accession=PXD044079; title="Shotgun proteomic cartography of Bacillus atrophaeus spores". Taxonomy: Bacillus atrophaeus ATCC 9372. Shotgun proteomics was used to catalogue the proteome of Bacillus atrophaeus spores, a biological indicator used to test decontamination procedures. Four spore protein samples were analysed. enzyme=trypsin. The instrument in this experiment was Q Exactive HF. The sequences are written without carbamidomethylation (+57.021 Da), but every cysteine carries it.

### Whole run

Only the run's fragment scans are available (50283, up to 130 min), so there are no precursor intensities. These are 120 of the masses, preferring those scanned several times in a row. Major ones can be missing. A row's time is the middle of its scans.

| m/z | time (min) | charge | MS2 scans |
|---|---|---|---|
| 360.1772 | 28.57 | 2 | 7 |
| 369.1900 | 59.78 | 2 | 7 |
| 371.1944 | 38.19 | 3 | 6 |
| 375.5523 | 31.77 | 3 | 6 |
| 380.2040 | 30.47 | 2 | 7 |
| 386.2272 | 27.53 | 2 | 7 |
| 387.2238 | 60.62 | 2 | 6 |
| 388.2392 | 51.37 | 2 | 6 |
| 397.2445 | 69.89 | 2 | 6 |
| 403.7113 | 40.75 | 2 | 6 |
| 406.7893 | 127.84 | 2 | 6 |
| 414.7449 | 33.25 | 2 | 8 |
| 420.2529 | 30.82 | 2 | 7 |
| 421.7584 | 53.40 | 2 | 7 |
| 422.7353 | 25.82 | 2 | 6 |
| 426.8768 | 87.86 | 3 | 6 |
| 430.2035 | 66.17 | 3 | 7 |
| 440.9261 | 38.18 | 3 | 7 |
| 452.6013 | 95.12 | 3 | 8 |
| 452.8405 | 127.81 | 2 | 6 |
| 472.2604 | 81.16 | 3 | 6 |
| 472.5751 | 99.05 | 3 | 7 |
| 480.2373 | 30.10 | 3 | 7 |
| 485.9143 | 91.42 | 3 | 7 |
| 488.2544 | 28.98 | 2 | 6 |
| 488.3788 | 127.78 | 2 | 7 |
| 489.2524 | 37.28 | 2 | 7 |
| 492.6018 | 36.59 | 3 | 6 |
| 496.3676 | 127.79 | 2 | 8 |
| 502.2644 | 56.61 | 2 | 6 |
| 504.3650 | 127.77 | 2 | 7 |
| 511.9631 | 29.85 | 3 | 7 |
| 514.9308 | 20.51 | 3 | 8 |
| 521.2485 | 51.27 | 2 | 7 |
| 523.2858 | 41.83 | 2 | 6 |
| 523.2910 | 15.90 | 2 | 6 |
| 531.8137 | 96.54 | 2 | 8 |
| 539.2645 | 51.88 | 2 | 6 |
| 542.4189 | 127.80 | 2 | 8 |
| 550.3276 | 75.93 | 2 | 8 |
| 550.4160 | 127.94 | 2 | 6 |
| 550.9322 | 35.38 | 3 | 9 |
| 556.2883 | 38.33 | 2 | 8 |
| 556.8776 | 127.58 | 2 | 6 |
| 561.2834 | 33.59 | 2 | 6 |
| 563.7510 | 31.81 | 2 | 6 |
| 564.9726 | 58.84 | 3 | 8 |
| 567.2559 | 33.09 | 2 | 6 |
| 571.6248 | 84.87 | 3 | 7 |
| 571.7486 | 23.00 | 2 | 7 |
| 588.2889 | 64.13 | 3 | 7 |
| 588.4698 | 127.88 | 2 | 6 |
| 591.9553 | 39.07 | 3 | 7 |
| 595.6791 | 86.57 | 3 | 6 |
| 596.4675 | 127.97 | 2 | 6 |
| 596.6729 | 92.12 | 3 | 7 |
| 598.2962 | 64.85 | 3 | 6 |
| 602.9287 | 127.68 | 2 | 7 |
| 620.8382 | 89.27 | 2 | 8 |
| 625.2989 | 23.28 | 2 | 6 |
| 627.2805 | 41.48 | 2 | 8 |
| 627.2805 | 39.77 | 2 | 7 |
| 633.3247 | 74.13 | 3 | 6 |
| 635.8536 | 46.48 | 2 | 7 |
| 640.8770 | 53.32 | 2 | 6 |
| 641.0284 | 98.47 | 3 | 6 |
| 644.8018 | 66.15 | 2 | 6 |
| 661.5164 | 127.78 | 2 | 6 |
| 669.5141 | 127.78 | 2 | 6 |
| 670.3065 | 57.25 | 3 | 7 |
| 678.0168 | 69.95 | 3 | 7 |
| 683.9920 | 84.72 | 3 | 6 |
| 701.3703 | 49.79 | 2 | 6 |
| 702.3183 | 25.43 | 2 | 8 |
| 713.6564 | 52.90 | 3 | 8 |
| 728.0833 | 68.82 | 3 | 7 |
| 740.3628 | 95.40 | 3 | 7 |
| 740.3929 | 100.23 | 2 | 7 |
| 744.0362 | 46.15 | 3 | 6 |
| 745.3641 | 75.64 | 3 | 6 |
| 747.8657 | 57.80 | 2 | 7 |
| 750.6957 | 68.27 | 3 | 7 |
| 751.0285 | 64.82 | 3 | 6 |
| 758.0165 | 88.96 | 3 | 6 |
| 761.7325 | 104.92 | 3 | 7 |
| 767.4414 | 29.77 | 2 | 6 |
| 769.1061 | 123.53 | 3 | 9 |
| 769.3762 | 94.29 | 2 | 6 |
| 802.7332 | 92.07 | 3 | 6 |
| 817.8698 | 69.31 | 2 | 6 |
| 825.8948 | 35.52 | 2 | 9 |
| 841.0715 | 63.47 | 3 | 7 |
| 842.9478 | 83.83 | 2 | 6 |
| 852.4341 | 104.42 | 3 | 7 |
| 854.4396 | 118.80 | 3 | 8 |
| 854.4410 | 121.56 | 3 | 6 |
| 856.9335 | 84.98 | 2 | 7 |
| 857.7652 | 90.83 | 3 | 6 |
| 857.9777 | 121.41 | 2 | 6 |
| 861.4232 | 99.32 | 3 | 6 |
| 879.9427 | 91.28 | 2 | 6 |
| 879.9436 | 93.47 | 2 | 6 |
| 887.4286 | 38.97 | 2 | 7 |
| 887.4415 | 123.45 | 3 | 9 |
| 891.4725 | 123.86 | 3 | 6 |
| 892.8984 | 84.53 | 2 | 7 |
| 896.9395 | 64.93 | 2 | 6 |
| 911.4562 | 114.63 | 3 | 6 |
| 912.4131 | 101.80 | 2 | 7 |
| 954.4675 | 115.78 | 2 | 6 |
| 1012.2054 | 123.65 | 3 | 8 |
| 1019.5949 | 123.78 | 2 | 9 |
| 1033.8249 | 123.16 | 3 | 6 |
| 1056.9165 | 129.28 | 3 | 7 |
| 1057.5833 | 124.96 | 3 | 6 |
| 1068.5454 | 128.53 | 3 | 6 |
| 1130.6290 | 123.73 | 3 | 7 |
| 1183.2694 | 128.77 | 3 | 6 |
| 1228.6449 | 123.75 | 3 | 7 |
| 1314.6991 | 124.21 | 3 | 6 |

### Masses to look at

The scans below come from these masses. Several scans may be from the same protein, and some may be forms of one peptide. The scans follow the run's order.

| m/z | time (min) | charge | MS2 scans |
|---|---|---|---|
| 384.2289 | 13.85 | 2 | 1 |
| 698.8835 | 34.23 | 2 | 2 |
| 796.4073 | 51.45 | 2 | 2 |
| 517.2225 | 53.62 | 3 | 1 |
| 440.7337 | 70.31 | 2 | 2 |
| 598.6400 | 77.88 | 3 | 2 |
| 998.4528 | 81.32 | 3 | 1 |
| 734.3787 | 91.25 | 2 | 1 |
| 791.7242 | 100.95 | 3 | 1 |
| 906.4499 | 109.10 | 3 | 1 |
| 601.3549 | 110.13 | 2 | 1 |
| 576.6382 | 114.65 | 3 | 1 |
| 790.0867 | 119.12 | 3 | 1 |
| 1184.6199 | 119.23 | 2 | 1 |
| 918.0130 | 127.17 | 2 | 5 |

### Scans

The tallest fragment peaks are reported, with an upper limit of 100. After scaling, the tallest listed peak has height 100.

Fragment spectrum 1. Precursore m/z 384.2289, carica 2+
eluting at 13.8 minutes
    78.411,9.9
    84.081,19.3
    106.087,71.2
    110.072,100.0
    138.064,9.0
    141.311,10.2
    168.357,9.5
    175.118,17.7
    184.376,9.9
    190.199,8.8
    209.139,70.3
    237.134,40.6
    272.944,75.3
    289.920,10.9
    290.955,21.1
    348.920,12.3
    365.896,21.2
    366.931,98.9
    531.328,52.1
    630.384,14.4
Assigned peaks:
ion	m/z
y1	175.118
y5	531.328
y6	630.384
b2	237.134
a2	209.139
immonium H	110.072
Potential peptides:
1. HVTGVVR (good)

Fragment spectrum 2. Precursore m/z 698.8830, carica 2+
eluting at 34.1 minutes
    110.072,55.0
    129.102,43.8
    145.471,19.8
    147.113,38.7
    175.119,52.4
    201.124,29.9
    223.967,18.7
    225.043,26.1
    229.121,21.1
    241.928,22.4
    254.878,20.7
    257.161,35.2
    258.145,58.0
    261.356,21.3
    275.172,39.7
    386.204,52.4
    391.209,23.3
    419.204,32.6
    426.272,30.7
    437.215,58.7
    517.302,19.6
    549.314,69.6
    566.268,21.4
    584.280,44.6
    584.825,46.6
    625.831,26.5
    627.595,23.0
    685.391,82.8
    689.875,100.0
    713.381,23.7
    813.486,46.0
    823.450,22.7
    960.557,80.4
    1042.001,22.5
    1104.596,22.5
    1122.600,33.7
Assigned peaks:
ion	m/z
y1	147.113
y2	275.172
y4	517.302
y6	685.391
y7	813.486
y8	960.557
y9 2+	549.314
y10 2+	584.825
b2	229.121
b4	437.215
b5	584.280
b10	1122.600
b11 2+	625.831
y1-H2O	129.102
y2-H2O	257.161
y2-NH3	258.145
y3-H2O	386.204
b4-H2O	419.204
b5-H2O	566.268
b10-H2O	1104.596
a2	201.124
precursor-H2O 2+	689.875
immonium H	110.072
Potential peptides:
1. EVAHFKPAIEQK (firm)

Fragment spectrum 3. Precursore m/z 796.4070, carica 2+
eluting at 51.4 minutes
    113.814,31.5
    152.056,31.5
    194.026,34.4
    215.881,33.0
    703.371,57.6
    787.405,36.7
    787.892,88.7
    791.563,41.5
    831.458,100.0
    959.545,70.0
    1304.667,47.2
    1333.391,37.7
Assigned peaks:
ion	m/z
y7	831.458
y8	959.545
y11	1304.667
y12 2+	703.371
precursor-H2O 2+	787.405
precursor-NH3 2+	787.892
Potential peptides:
1. WTEDTKQQILSSR (good)

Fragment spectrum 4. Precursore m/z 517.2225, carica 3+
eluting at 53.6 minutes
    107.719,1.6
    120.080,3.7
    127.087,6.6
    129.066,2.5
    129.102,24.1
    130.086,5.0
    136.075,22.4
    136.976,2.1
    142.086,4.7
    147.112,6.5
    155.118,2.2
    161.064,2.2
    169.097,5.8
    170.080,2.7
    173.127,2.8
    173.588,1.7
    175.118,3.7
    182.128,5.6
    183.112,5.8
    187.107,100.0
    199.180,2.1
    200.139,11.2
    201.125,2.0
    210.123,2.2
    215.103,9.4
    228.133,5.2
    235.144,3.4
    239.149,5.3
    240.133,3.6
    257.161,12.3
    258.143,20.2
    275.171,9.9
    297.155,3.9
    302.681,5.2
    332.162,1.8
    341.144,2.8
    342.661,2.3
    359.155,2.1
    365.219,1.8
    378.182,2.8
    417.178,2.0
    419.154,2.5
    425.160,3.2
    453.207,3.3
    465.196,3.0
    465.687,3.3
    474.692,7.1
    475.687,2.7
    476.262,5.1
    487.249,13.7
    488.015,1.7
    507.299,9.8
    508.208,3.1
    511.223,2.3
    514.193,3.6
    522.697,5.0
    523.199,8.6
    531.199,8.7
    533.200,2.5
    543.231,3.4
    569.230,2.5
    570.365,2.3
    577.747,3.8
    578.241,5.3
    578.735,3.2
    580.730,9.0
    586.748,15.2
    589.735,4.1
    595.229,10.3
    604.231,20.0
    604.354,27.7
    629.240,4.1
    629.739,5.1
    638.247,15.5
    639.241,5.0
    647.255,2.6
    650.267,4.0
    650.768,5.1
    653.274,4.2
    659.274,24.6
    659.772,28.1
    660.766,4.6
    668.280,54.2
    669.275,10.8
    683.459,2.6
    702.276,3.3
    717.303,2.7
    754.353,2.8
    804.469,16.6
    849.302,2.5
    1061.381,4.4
Assigned peaks: none made
Potential peptides: unassigned

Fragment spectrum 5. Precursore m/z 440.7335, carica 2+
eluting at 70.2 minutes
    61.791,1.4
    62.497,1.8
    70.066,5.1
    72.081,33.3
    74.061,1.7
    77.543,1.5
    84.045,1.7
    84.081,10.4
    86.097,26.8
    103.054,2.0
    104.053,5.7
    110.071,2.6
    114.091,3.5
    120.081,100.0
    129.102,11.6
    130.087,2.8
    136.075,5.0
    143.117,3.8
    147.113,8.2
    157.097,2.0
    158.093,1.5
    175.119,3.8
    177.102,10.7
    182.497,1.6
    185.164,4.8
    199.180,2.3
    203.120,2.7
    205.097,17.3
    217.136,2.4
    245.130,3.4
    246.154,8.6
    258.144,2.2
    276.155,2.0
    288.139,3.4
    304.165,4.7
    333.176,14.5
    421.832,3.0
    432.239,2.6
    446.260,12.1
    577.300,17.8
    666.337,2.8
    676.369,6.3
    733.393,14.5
Assigned peaks:
ion	m/z
y1	147.113
y2	276.155
y3	333.176
y4	446.260
y5	577.300
y6	676.369
y7	733.393
b2	205.097
b3	304.165
y1-H2O	129.102
y1-NH3	130.087
y2-H2O	258.144
a2	177.102
int(GV)	157.097
int(ML-CO)	217.136
int(ML)	245.130
int(GVM)	288.139
immonium V	72.081
immonium E-H2O	84.045
immonium K-NH3	84.081
immonium L/I	86.097
immonium M	104.053
immonium F	120.081
Potential peptides:
1. FGVMLGEK (firm)

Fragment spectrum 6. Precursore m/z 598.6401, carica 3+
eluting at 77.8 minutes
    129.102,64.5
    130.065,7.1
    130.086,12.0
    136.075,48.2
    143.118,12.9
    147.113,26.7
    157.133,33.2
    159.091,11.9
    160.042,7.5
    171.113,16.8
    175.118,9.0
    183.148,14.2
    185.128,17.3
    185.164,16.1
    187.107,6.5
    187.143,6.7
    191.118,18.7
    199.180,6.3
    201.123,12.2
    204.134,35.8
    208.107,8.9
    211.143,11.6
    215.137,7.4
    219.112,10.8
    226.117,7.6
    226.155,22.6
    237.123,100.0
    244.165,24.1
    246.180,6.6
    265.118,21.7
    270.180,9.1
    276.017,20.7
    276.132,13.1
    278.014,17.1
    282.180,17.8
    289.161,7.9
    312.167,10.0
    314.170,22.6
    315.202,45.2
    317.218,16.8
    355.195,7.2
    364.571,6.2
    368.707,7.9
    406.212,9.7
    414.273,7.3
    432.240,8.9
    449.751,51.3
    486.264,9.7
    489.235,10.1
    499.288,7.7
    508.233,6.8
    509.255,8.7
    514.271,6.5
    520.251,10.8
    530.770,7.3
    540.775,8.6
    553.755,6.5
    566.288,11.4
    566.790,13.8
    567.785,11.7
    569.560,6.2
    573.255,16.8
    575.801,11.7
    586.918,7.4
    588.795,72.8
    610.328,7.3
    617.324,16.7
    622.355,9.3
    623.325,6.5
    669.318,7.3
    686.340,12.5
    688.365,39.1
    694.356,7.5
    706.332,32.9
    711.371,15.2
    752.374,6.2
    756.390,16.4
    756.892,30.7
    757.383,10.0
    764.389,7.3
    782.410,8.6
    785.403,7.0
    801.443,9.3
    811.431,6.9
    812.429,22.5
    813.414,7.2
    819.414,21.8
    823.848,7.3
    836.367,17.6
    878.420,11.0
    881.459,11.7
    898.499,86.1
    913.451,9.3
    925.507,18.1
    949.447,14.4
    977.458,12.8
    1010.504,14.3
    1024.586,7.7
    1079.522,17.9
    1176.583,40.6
Assigned peaks:
ion	m/z
y1	147.113
y2	246.180
y3	406.212
y4	520.251
y5	706.332
y6	819.414
y8	1079.522
y9	1176.583
y9 2+	588.795
b2	265.118
b7	812.429
y1-H2O	129.102
y1-NH3	130.086
y12-NH3 2+	756.892
b11-NH3 2+	686.340
a2	237.123
immonium Y	136.075
immonium W	159.091
Potential peptides:
1. TYQPKPPYIWNCVK (firm)

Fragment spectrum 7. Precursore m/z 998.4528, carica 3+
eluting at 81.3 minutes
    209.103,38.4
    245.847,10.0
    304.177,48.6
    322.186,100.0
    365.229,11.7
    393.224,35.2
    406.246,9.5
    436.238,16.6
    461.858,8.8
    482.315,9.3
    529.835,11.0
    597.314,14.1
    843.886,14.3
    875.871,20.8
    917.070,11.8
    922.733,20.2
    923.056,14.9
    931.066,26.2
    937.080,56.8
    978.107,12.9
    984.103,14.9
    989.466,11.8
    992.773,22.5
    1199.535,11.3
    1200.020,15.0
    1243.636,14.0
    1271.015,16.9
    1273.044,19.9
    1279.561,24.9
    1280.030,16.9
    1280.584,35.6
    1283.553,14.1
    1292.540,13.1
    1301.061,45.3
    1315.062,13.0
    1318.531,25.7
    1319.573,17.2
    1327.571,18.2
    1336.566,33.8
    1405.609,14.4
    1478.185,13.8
Assigned peaks: none made
Potential peptides: not identified

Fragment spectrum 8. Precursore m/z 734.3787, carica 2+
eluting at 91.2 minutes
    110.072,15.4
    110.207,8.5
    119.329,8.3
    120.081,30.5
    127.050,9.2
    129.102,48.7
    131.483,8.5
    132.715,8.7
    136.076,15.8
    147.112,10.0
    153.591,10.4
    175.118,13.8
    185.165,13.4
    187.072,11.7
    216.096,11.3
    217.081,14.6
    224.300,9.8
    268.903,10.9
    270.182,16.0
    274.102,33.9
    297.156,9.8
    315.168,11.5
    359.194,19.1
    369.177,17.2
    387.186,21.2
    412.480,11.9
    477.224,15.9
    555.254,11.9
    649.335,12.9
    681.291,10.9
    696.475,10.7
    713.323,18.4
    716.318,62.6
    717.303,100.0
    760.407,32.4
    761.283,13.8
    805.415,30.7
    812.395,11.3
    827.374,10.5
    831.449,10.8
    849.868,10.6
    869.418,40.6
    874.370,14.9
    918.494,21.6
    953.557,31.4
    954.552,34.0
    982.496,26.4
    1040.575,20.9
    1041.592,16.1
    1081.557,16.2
Assigned peaks:
ion	m/z
y1	147.112
y4	555.254
y6	713.323
y7	812.395
y8	869.418
y9	982.496
y10	1081.557
b2	217.081
b3	274.102
b4	387.186
y1-H2O	129.102
y8-CH4SO	805.415
y9-CH4SO	918.494
b4-H2O	369.177
immonium F	120.081
Potential peptides:
1. SEGLVLGVGTNM(+15.99)FK (firm)

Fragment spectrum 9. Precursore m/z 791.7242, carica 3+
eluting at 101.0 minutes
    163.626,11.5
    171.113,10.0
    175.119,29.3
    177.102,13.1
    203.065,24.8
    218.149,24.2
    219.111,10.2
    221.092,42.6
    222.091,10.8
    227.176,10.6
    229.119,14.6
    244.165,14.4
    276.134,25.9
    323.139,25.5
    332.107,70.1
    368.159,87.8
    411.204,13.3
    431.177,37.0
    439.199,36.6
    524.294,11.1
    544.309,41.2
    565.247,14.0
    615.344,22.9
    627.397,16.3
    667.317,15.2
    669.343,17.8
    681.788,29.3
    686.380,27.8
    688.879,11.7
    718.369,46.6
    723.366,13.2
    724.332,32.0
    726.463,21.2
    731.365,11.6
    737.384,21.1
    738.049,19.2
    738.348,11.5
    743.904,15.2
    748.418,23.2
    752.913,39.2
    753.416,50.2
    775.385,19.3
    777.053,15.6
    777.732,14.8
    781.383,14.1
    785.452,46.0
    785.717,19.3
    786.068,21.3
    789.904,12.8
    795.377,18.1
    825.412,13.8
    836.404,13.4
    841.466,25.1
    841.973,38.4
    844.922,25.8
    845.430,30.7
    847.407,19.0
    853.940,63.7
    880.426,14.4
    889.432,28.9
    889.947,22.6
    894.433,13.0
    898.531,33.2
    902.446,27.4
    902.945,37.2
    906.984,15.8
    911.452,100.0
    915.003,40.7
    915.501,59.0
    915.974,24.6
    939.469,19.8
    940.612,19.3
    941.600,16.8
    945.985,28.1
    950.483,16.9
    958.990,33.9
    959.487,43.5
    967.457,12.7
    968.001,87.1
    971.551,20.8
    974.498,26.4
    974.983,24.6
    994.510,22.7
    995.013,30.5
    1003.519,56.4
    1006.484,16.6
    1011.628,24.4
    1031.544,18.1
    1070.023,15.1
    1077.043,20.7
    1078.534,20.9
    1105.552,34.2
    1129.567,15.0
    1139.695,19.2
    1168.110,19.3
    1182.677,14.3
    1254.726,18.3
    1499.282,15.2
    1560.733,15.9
Assigned peaks: none made
Potential peptides: unassigned
Several fragments fit a peptide of similar m/z: SDEVLFSVNQNGAATIVLNRPK, 3+, precursor 791.42. Ions: b2 203.065, y2 244.165, b3 332.107, b4 431.177, y5 627.397, y6 726.463, y9 1011.628, y11 1139.695

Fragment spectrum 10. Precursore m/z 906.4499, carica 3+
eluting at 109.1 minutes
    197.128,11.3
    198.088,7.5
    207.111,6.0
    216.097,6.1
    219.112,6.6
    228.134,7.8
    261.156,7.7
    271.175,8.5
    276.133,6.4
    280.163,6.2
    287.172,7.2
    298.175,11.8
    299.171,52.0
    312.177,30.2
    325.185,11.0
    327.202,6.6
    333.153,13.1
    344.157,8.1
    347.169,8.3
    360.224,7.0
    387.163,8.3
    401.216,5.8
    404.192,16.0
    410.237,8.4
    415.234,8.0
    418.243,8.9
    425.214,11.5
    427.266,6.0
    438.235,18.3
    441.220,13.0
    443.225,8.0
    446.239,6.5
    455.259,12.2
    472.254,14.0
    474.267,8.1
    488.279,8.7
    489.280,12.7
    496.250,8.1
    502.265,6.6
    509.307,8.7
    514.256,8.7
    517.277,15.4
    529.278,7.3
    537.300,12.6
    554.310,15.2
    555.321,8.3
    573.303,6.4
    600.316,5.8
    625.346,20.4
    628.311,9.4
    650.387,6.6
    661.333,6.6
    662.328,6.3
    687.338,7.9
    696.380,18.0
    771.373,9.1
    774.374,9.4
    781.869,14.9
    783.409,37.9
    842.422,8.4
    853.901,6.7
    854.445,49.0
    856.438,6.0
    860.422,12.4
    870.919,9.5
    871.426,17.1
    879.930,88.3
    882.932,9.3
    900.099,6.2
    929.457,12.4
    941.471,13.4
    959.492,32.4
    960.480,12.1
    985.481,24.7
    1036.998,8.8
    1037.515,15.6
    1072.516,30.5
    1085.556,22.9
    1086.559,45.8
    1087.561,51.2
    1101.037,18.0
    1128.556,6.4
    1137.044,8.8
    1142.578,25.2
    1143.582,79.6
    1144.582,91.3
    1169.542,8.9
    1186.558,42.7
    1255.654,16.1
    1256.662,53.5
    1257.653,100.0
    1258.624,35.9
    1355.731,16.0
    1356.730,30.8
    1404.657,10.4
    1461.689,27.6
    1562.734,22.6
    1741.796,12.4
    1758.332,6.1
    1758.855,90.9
Assigned peaks:
ion	m/z
y2	312.177
y3	441.220
y5	625.346
y6	696.380
y7	783.409
y8	854.445
y9	985.481
y10	1072.516
y11	1186.558
y13	1404.657
y14	1461.689
y15	1562.734
y15 2+	781.869
y17	1758.855
y17 2+	879.930
y18 2+	929.457
y23 2+	1101.037
b3	299.171
b4	446.239
b5	517.277
b10	860.422
b11	959.492
b14	1256.662
y11-NH3	1169.542
y17-H2O 2+	870.919
y17-NH3 2+	871.426
b7-NH3	628.311
b9-H2O	771.373
b10-H2O	842.422
a3	271.175
a4	418.243
a5	489.280
int(VP)	197.128
int(AGS-H2O)	198.088
int(AGS)	216.097
int(FA)	219.112
int(QF)	276.133
int(PVT-H2O)	280.163
int(PVT)	298.175
int(GQF)	333.153
int(QFA)	347.169
int(GQFA)	404.192
int(PVTGF)	502.265
int(PVTGFA)	573.303
Potential peptides:
1. IGQFAGAGSAVPVTGFANSMASAALEHR (firm)
Probable co-eluting peptide: GVANLVLGPGATVGDELAR, 2+, precursor 905.00. Ions: b3 228.134, b5 455.259, y4 488.279, y11 1085.556, y12 1142.578, y13 1255.654

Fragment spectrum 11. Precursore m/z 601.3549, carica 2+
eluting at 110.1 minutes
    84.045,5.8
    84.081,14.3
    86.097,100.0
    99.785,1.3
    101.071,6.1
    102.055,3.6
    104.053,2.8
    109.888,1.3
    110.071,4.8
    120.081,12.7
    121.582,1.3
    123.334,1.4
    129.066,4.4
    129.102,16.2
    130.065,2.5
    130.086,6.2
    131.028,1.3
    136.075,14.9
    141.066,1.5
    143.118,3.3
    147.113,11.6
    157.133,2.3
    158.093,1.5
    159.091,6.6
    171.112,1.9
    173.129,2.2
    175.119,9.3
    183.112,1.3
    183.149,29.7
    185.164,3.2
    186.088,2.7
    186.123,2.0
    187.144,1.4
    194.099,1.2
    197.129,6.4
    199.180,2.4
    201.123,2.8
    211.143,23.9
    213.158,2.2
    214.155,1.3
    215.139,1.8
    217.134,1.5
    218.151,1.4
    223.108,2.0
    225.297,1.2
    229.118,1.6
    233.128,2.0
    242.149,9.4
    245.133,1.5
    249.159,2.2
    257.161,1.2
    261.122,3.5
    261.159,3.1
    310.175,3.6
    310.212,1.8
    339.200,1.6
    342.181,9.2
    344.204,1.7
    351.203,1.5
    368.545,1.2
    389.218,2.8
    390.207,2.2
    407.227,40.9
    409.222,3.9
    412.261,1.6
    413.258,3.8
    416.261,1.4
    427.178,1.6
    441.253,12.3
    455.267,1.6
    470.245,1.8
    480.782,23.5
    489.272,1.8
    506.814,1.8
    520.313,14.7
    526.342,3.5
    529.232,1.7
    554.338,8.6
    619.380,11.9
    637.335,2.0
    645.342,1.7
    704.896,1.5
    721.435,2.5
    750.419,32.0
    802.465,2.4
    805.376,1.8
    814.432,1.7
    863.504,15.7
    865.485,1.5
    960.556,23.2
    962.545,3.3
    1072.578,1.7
Assigned peaks:
ion	m/z
y1	147.113
y2	310.175
y3	407.227
y4	520.313
y5	619.380
y6	750.419
y7	863.504
y8	960.556
y8 2+	480.782
b2	129.066
b3	242.149
b4	339.200
y1-H2O	129.102
y1-NH3	130.086
y3-H2O	389.218
a2	101.071
a3	214.155
int(LP-CO)	183.149
int(VL-CO)	185.164
int(LP)	211.143
int(VL)	213.158
int(LM-CO)	217.134
int(PY-CO)	233.128
int(LM)	245.133
int(PY)	261.122
int(VLP)	310.212
int(PLM)	342.181
int(PLMV)	441.253
int(LPLM)	455.267
int(PLMVL)	554.338
immonium K-NH3	84.081
immonium L/I	86.097
immonium M	104.053
immonium Y	136.075
Potential peptides:
1. GALPLMVLPYK (firm)

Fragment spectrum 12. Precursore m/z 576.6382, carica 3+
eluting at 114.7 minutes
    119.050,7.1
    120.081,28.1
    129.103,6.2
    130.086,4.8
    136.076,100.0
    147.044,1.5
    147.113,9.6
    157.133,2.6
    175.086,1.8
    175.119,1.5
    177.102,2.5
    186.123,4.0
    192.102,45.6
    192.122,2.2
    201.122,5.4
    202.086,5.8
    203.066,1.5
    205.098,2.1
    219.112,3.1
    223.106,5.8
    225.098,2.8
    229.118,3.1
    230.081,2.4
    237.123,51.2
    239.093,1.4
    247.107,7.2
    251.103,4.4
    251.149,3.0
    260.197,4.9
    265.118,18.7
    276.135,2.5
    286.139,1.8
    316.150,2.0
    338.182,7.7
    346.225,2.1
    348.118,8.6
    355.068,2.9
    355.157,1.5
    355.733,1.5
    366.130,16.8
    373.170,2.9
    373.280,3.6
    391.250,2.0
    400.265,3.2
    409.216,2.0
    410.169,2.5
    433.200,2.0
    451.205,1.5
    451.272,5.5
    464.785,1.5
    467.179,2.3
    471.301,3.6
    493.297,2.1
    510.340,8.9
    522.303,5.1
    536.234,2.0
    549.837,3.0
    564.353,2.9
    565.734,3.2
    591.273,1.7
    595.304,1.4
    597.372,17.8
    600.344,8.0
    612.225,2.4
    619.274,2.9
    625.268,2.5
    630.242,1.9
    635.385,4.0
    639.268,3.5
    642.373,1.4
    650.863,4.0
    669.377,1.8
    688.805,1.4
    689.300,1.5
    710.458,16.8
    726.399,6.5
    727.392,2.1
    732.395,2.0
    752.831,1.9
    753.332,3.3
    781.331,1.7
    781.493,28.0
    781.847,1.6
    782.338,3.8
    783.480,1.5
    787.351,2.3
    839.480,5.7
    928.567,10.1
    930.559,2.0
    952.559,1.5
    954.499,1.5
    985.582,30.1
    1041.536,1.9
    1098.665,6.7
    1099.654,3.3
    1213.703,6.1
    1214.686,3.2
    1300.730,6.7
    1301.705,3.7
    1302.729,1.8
Assigned peaks:
ion	m/z
y1	147.113
y2	260.197
y3	373.280
y4	510.340
y5	597.372
y6	710.458
y6 2+	355.733
y7	781.493
y7 2+	391.250
y8	928.567
y8 2+	464.785
y9	985.582
y9 2+	493.297
y10	1098.665
y10 2+	549.837
y11	1213.703
y12	1300.730
y12 2+	650.863
y13 2+	732.395
b2	265.118
b5	630.242
y1-H2O	129.103
y1-NH3	130.086
b2-H2O	247.107
b3-H2O	410.169
b5-H2O	612.225
b7-H2O	782.338
a2	237.123
int(GF-CO)	177.102
int(LS)	201.122
int(SD)	203.066
int(GF)	205.098
int(FA)	219.112
int(YS-CO)	223.106
int(SH)	225.098
int(DL)	229.118
int(YS)	251.103
int(HL)	251.149
int(GFA)	276.135
int(DLG)	286.139
int(SDL)	316.150
int(LSH)	338.182
int(YSD-H2O)	348.118
int(YSD)	366.130
int(SDLG)	373.170
int(TYSD)	467.179
immonium F	120.081
immonium Y	136.076
Potential peptides:
1. YTYSDLGFALSHLLK (firm)

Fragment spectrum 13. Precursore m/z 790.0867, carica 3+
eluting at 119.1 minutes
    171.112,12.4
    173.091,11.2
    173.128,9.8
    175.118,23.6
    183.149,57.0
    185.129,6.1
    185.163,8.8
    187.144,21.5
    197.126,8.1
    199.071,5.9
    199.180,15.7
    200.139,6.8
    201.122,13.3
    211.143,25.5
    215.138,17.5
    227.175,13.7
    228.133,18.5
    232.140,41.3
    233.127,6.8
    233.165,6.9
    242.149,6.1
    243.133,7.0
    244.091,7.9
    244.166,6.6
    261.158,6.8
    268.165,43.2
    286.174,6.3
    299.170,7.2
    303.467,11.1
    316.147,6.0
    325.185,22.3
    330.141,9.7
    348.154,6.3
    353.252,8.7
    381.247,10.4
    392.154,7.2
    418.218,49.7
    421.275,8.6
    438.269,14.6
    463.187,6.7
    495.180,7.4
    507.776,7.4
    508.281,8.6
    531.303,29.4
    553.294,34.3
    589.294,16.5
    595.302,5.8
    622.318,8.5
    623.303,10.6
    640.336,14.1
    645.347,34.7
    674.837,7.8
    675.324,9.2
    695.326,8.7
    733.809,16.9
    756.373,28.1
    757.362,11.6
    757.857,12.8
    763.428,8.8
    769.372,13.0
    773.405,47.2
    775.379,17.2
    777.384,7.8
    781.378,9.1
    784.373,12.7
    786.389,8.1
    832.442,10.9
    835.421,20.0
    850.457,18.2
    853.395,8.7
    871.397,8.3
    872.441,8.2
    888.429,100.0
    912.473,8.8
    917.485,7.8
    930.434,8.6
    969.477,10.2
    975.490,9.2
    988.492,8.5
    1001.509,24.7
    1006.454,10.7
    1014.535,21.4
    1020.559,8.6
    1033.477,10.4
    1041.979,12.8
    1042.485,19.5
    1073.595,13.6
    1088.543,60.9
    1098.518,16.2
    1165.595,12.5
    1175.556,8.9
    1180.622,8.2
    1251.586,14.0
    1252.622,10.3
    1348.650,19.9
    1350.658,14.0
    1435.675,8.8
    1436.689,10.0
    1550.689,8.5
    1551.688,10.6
Assigned peaks:
ion	m/z
y1	175.118
y2	232.140
y3	418.218
y4	531.303
y5	645.347
y6	773.405
y7	888.429
y8	1001.509
y9	1088.543
y11	1348.650
y11 2+	674.837
y12	1435.675
b2	171.112
b3	268.165
b4	381.247
b10	1020.559
y6-NH3	756.373
y7-NH3	871.397
a4	353.252
int(LDS)	316.147
int(PIN)	325.185
int(SPY-H2O)	330.141
int(SPY)	348.154
int(IPIN)	438.269
int(PINLD)	553.294
y12 isotope	1436.689
Potential peptides:
1. GIPIPINLDSPYSIDQNLWGR (good)

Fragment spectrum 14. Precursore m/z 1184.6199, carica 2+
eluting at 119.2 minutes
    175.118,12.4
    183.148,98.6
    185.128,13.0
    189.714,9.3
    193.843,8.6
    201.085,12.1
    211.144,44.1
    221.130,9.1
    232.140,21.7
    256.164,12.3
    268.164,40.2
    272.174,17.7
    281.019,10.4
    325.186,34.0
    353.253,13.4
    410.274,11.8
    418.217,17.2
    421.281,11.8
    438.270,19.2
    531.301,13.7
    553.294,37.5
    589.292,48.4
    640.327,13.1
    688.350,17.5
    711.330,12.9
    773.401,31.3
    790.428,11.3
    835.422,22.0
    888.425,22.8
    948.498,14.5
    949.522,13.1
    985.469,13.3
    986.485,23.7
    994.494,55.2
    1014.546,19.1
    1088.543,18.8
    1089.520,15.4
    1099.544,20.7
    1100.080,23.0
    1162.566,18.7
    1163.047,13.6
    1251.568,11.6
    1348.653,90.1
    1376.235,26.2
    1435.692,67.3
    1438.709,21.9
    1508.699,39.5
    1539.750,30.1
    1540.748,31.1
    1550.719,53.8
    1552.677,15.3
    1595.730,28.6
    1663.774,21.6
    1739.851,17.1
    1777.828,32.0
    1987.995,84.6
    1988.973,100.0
The same neutral mass as scan 13, at another charge and at about the same time. Shared peaks include that scan's y2, y3, y4, y6, y7, y9, y11 and y12.
Assigned peaks:
ion	m/z
y1	175.118
y2	232.140
y3	418.217
y4	531.301
y6	773.401
y7	888.425
y9	1088.543
y11	1348.653
y12	1435.692
y13	1550.719
y15	1777.828
y17	1987.995
y17 2+	994.494
b3	268.164
int(PIN)	325.186
int(IPIP)	421.281
int(IPIN)	438.270
int(PINLD)	553.294
int(PINLDS)	640.327
Potential peptides:
1. GIPIPINLDSPYSIDQNLWGR (firm)

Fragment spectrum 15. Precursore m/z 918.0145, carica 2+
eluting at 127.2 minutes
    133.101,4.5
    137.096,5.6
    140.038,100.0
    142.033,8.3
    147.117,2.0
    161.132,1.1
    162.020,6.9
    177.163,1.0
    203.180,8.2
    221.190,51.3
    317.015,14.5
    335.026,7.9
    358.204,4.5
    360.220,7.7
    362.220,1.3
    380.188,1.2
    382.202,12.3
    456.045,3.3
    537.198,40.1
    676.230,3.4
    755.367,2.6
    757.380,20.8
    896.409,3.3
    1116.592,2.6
Assigned peaks: none made
Potential peptides: none found

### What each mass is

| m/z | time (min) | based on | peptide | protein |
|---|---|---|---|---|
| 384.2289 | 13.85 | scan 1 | HVTGVVR | argG |
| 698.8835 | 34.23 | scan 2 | EVAHFKPAIEQK | argG |
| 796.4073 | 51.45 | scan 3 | WTEDTKQQILSSR | Nucleotide binding protein (A0ABM5LU66) |
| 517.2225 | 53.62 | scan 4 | unassigned | - |
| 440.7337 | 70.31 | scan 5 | FGVMLGEK | Nucleotide binding protein (A0ABM5LU66) |
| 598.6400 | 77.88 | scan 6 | TYQPKPPYIWNCVK | Stage V sporulation protein AC (A0ABM5LYG8) |
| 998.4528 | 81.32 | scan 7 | unassigned | - |
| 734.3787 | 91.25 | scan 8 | SEGLVLGVGTNM(+15.99)FK | Stage V sporulation protein AC (A0ABM5LYG8) |
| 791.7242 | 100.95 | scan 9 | unassigned | - |
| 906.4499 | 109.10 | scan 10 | IGQFAGAGSAVPVTGFANSMASAALEHR | Stage V sporulation protein AC (A0ABM5LYG8) |
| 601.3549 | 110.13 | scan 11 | GALPLMVLPYK | Nucleotide binding protein (A0ABM5LU66) |
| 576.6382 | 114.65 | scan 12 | YTYSDLGFALSHLLK | Nucleotide binding protein (A0ABM5LU66) |
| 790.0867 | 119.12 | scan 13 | GIPIPINLDSPYSIDQNLWGR | argG |
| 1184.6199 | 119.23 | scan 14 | GIPIPINLDSPYSIDQNLWGR | argG |
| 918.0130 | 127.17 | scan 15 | unassigned | - |

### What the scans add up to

- Scans 1, 2, 13 and 14: 3 peptides of Argininosuccinate synthase (argG, A0ABM5LZZ9). These scans cover residues 163-183, 295-306 and 334-340 of its 403 residues.
- Scans 3, 5, 11 and 12: 4 peptides of Nucleotide binding protein (BATR1942_01820, A0ABM5LU66). These scans cover residues 76-88, 164-182 and 284-298 of its 303 residues.
- Scans 6, 8 and 10: 3 peptides of Stage V sporulation protein AC (BATR1942_09990, A0ABM5LYG8). These scans cover residues 14-27 and 81-122 of its 150 residues.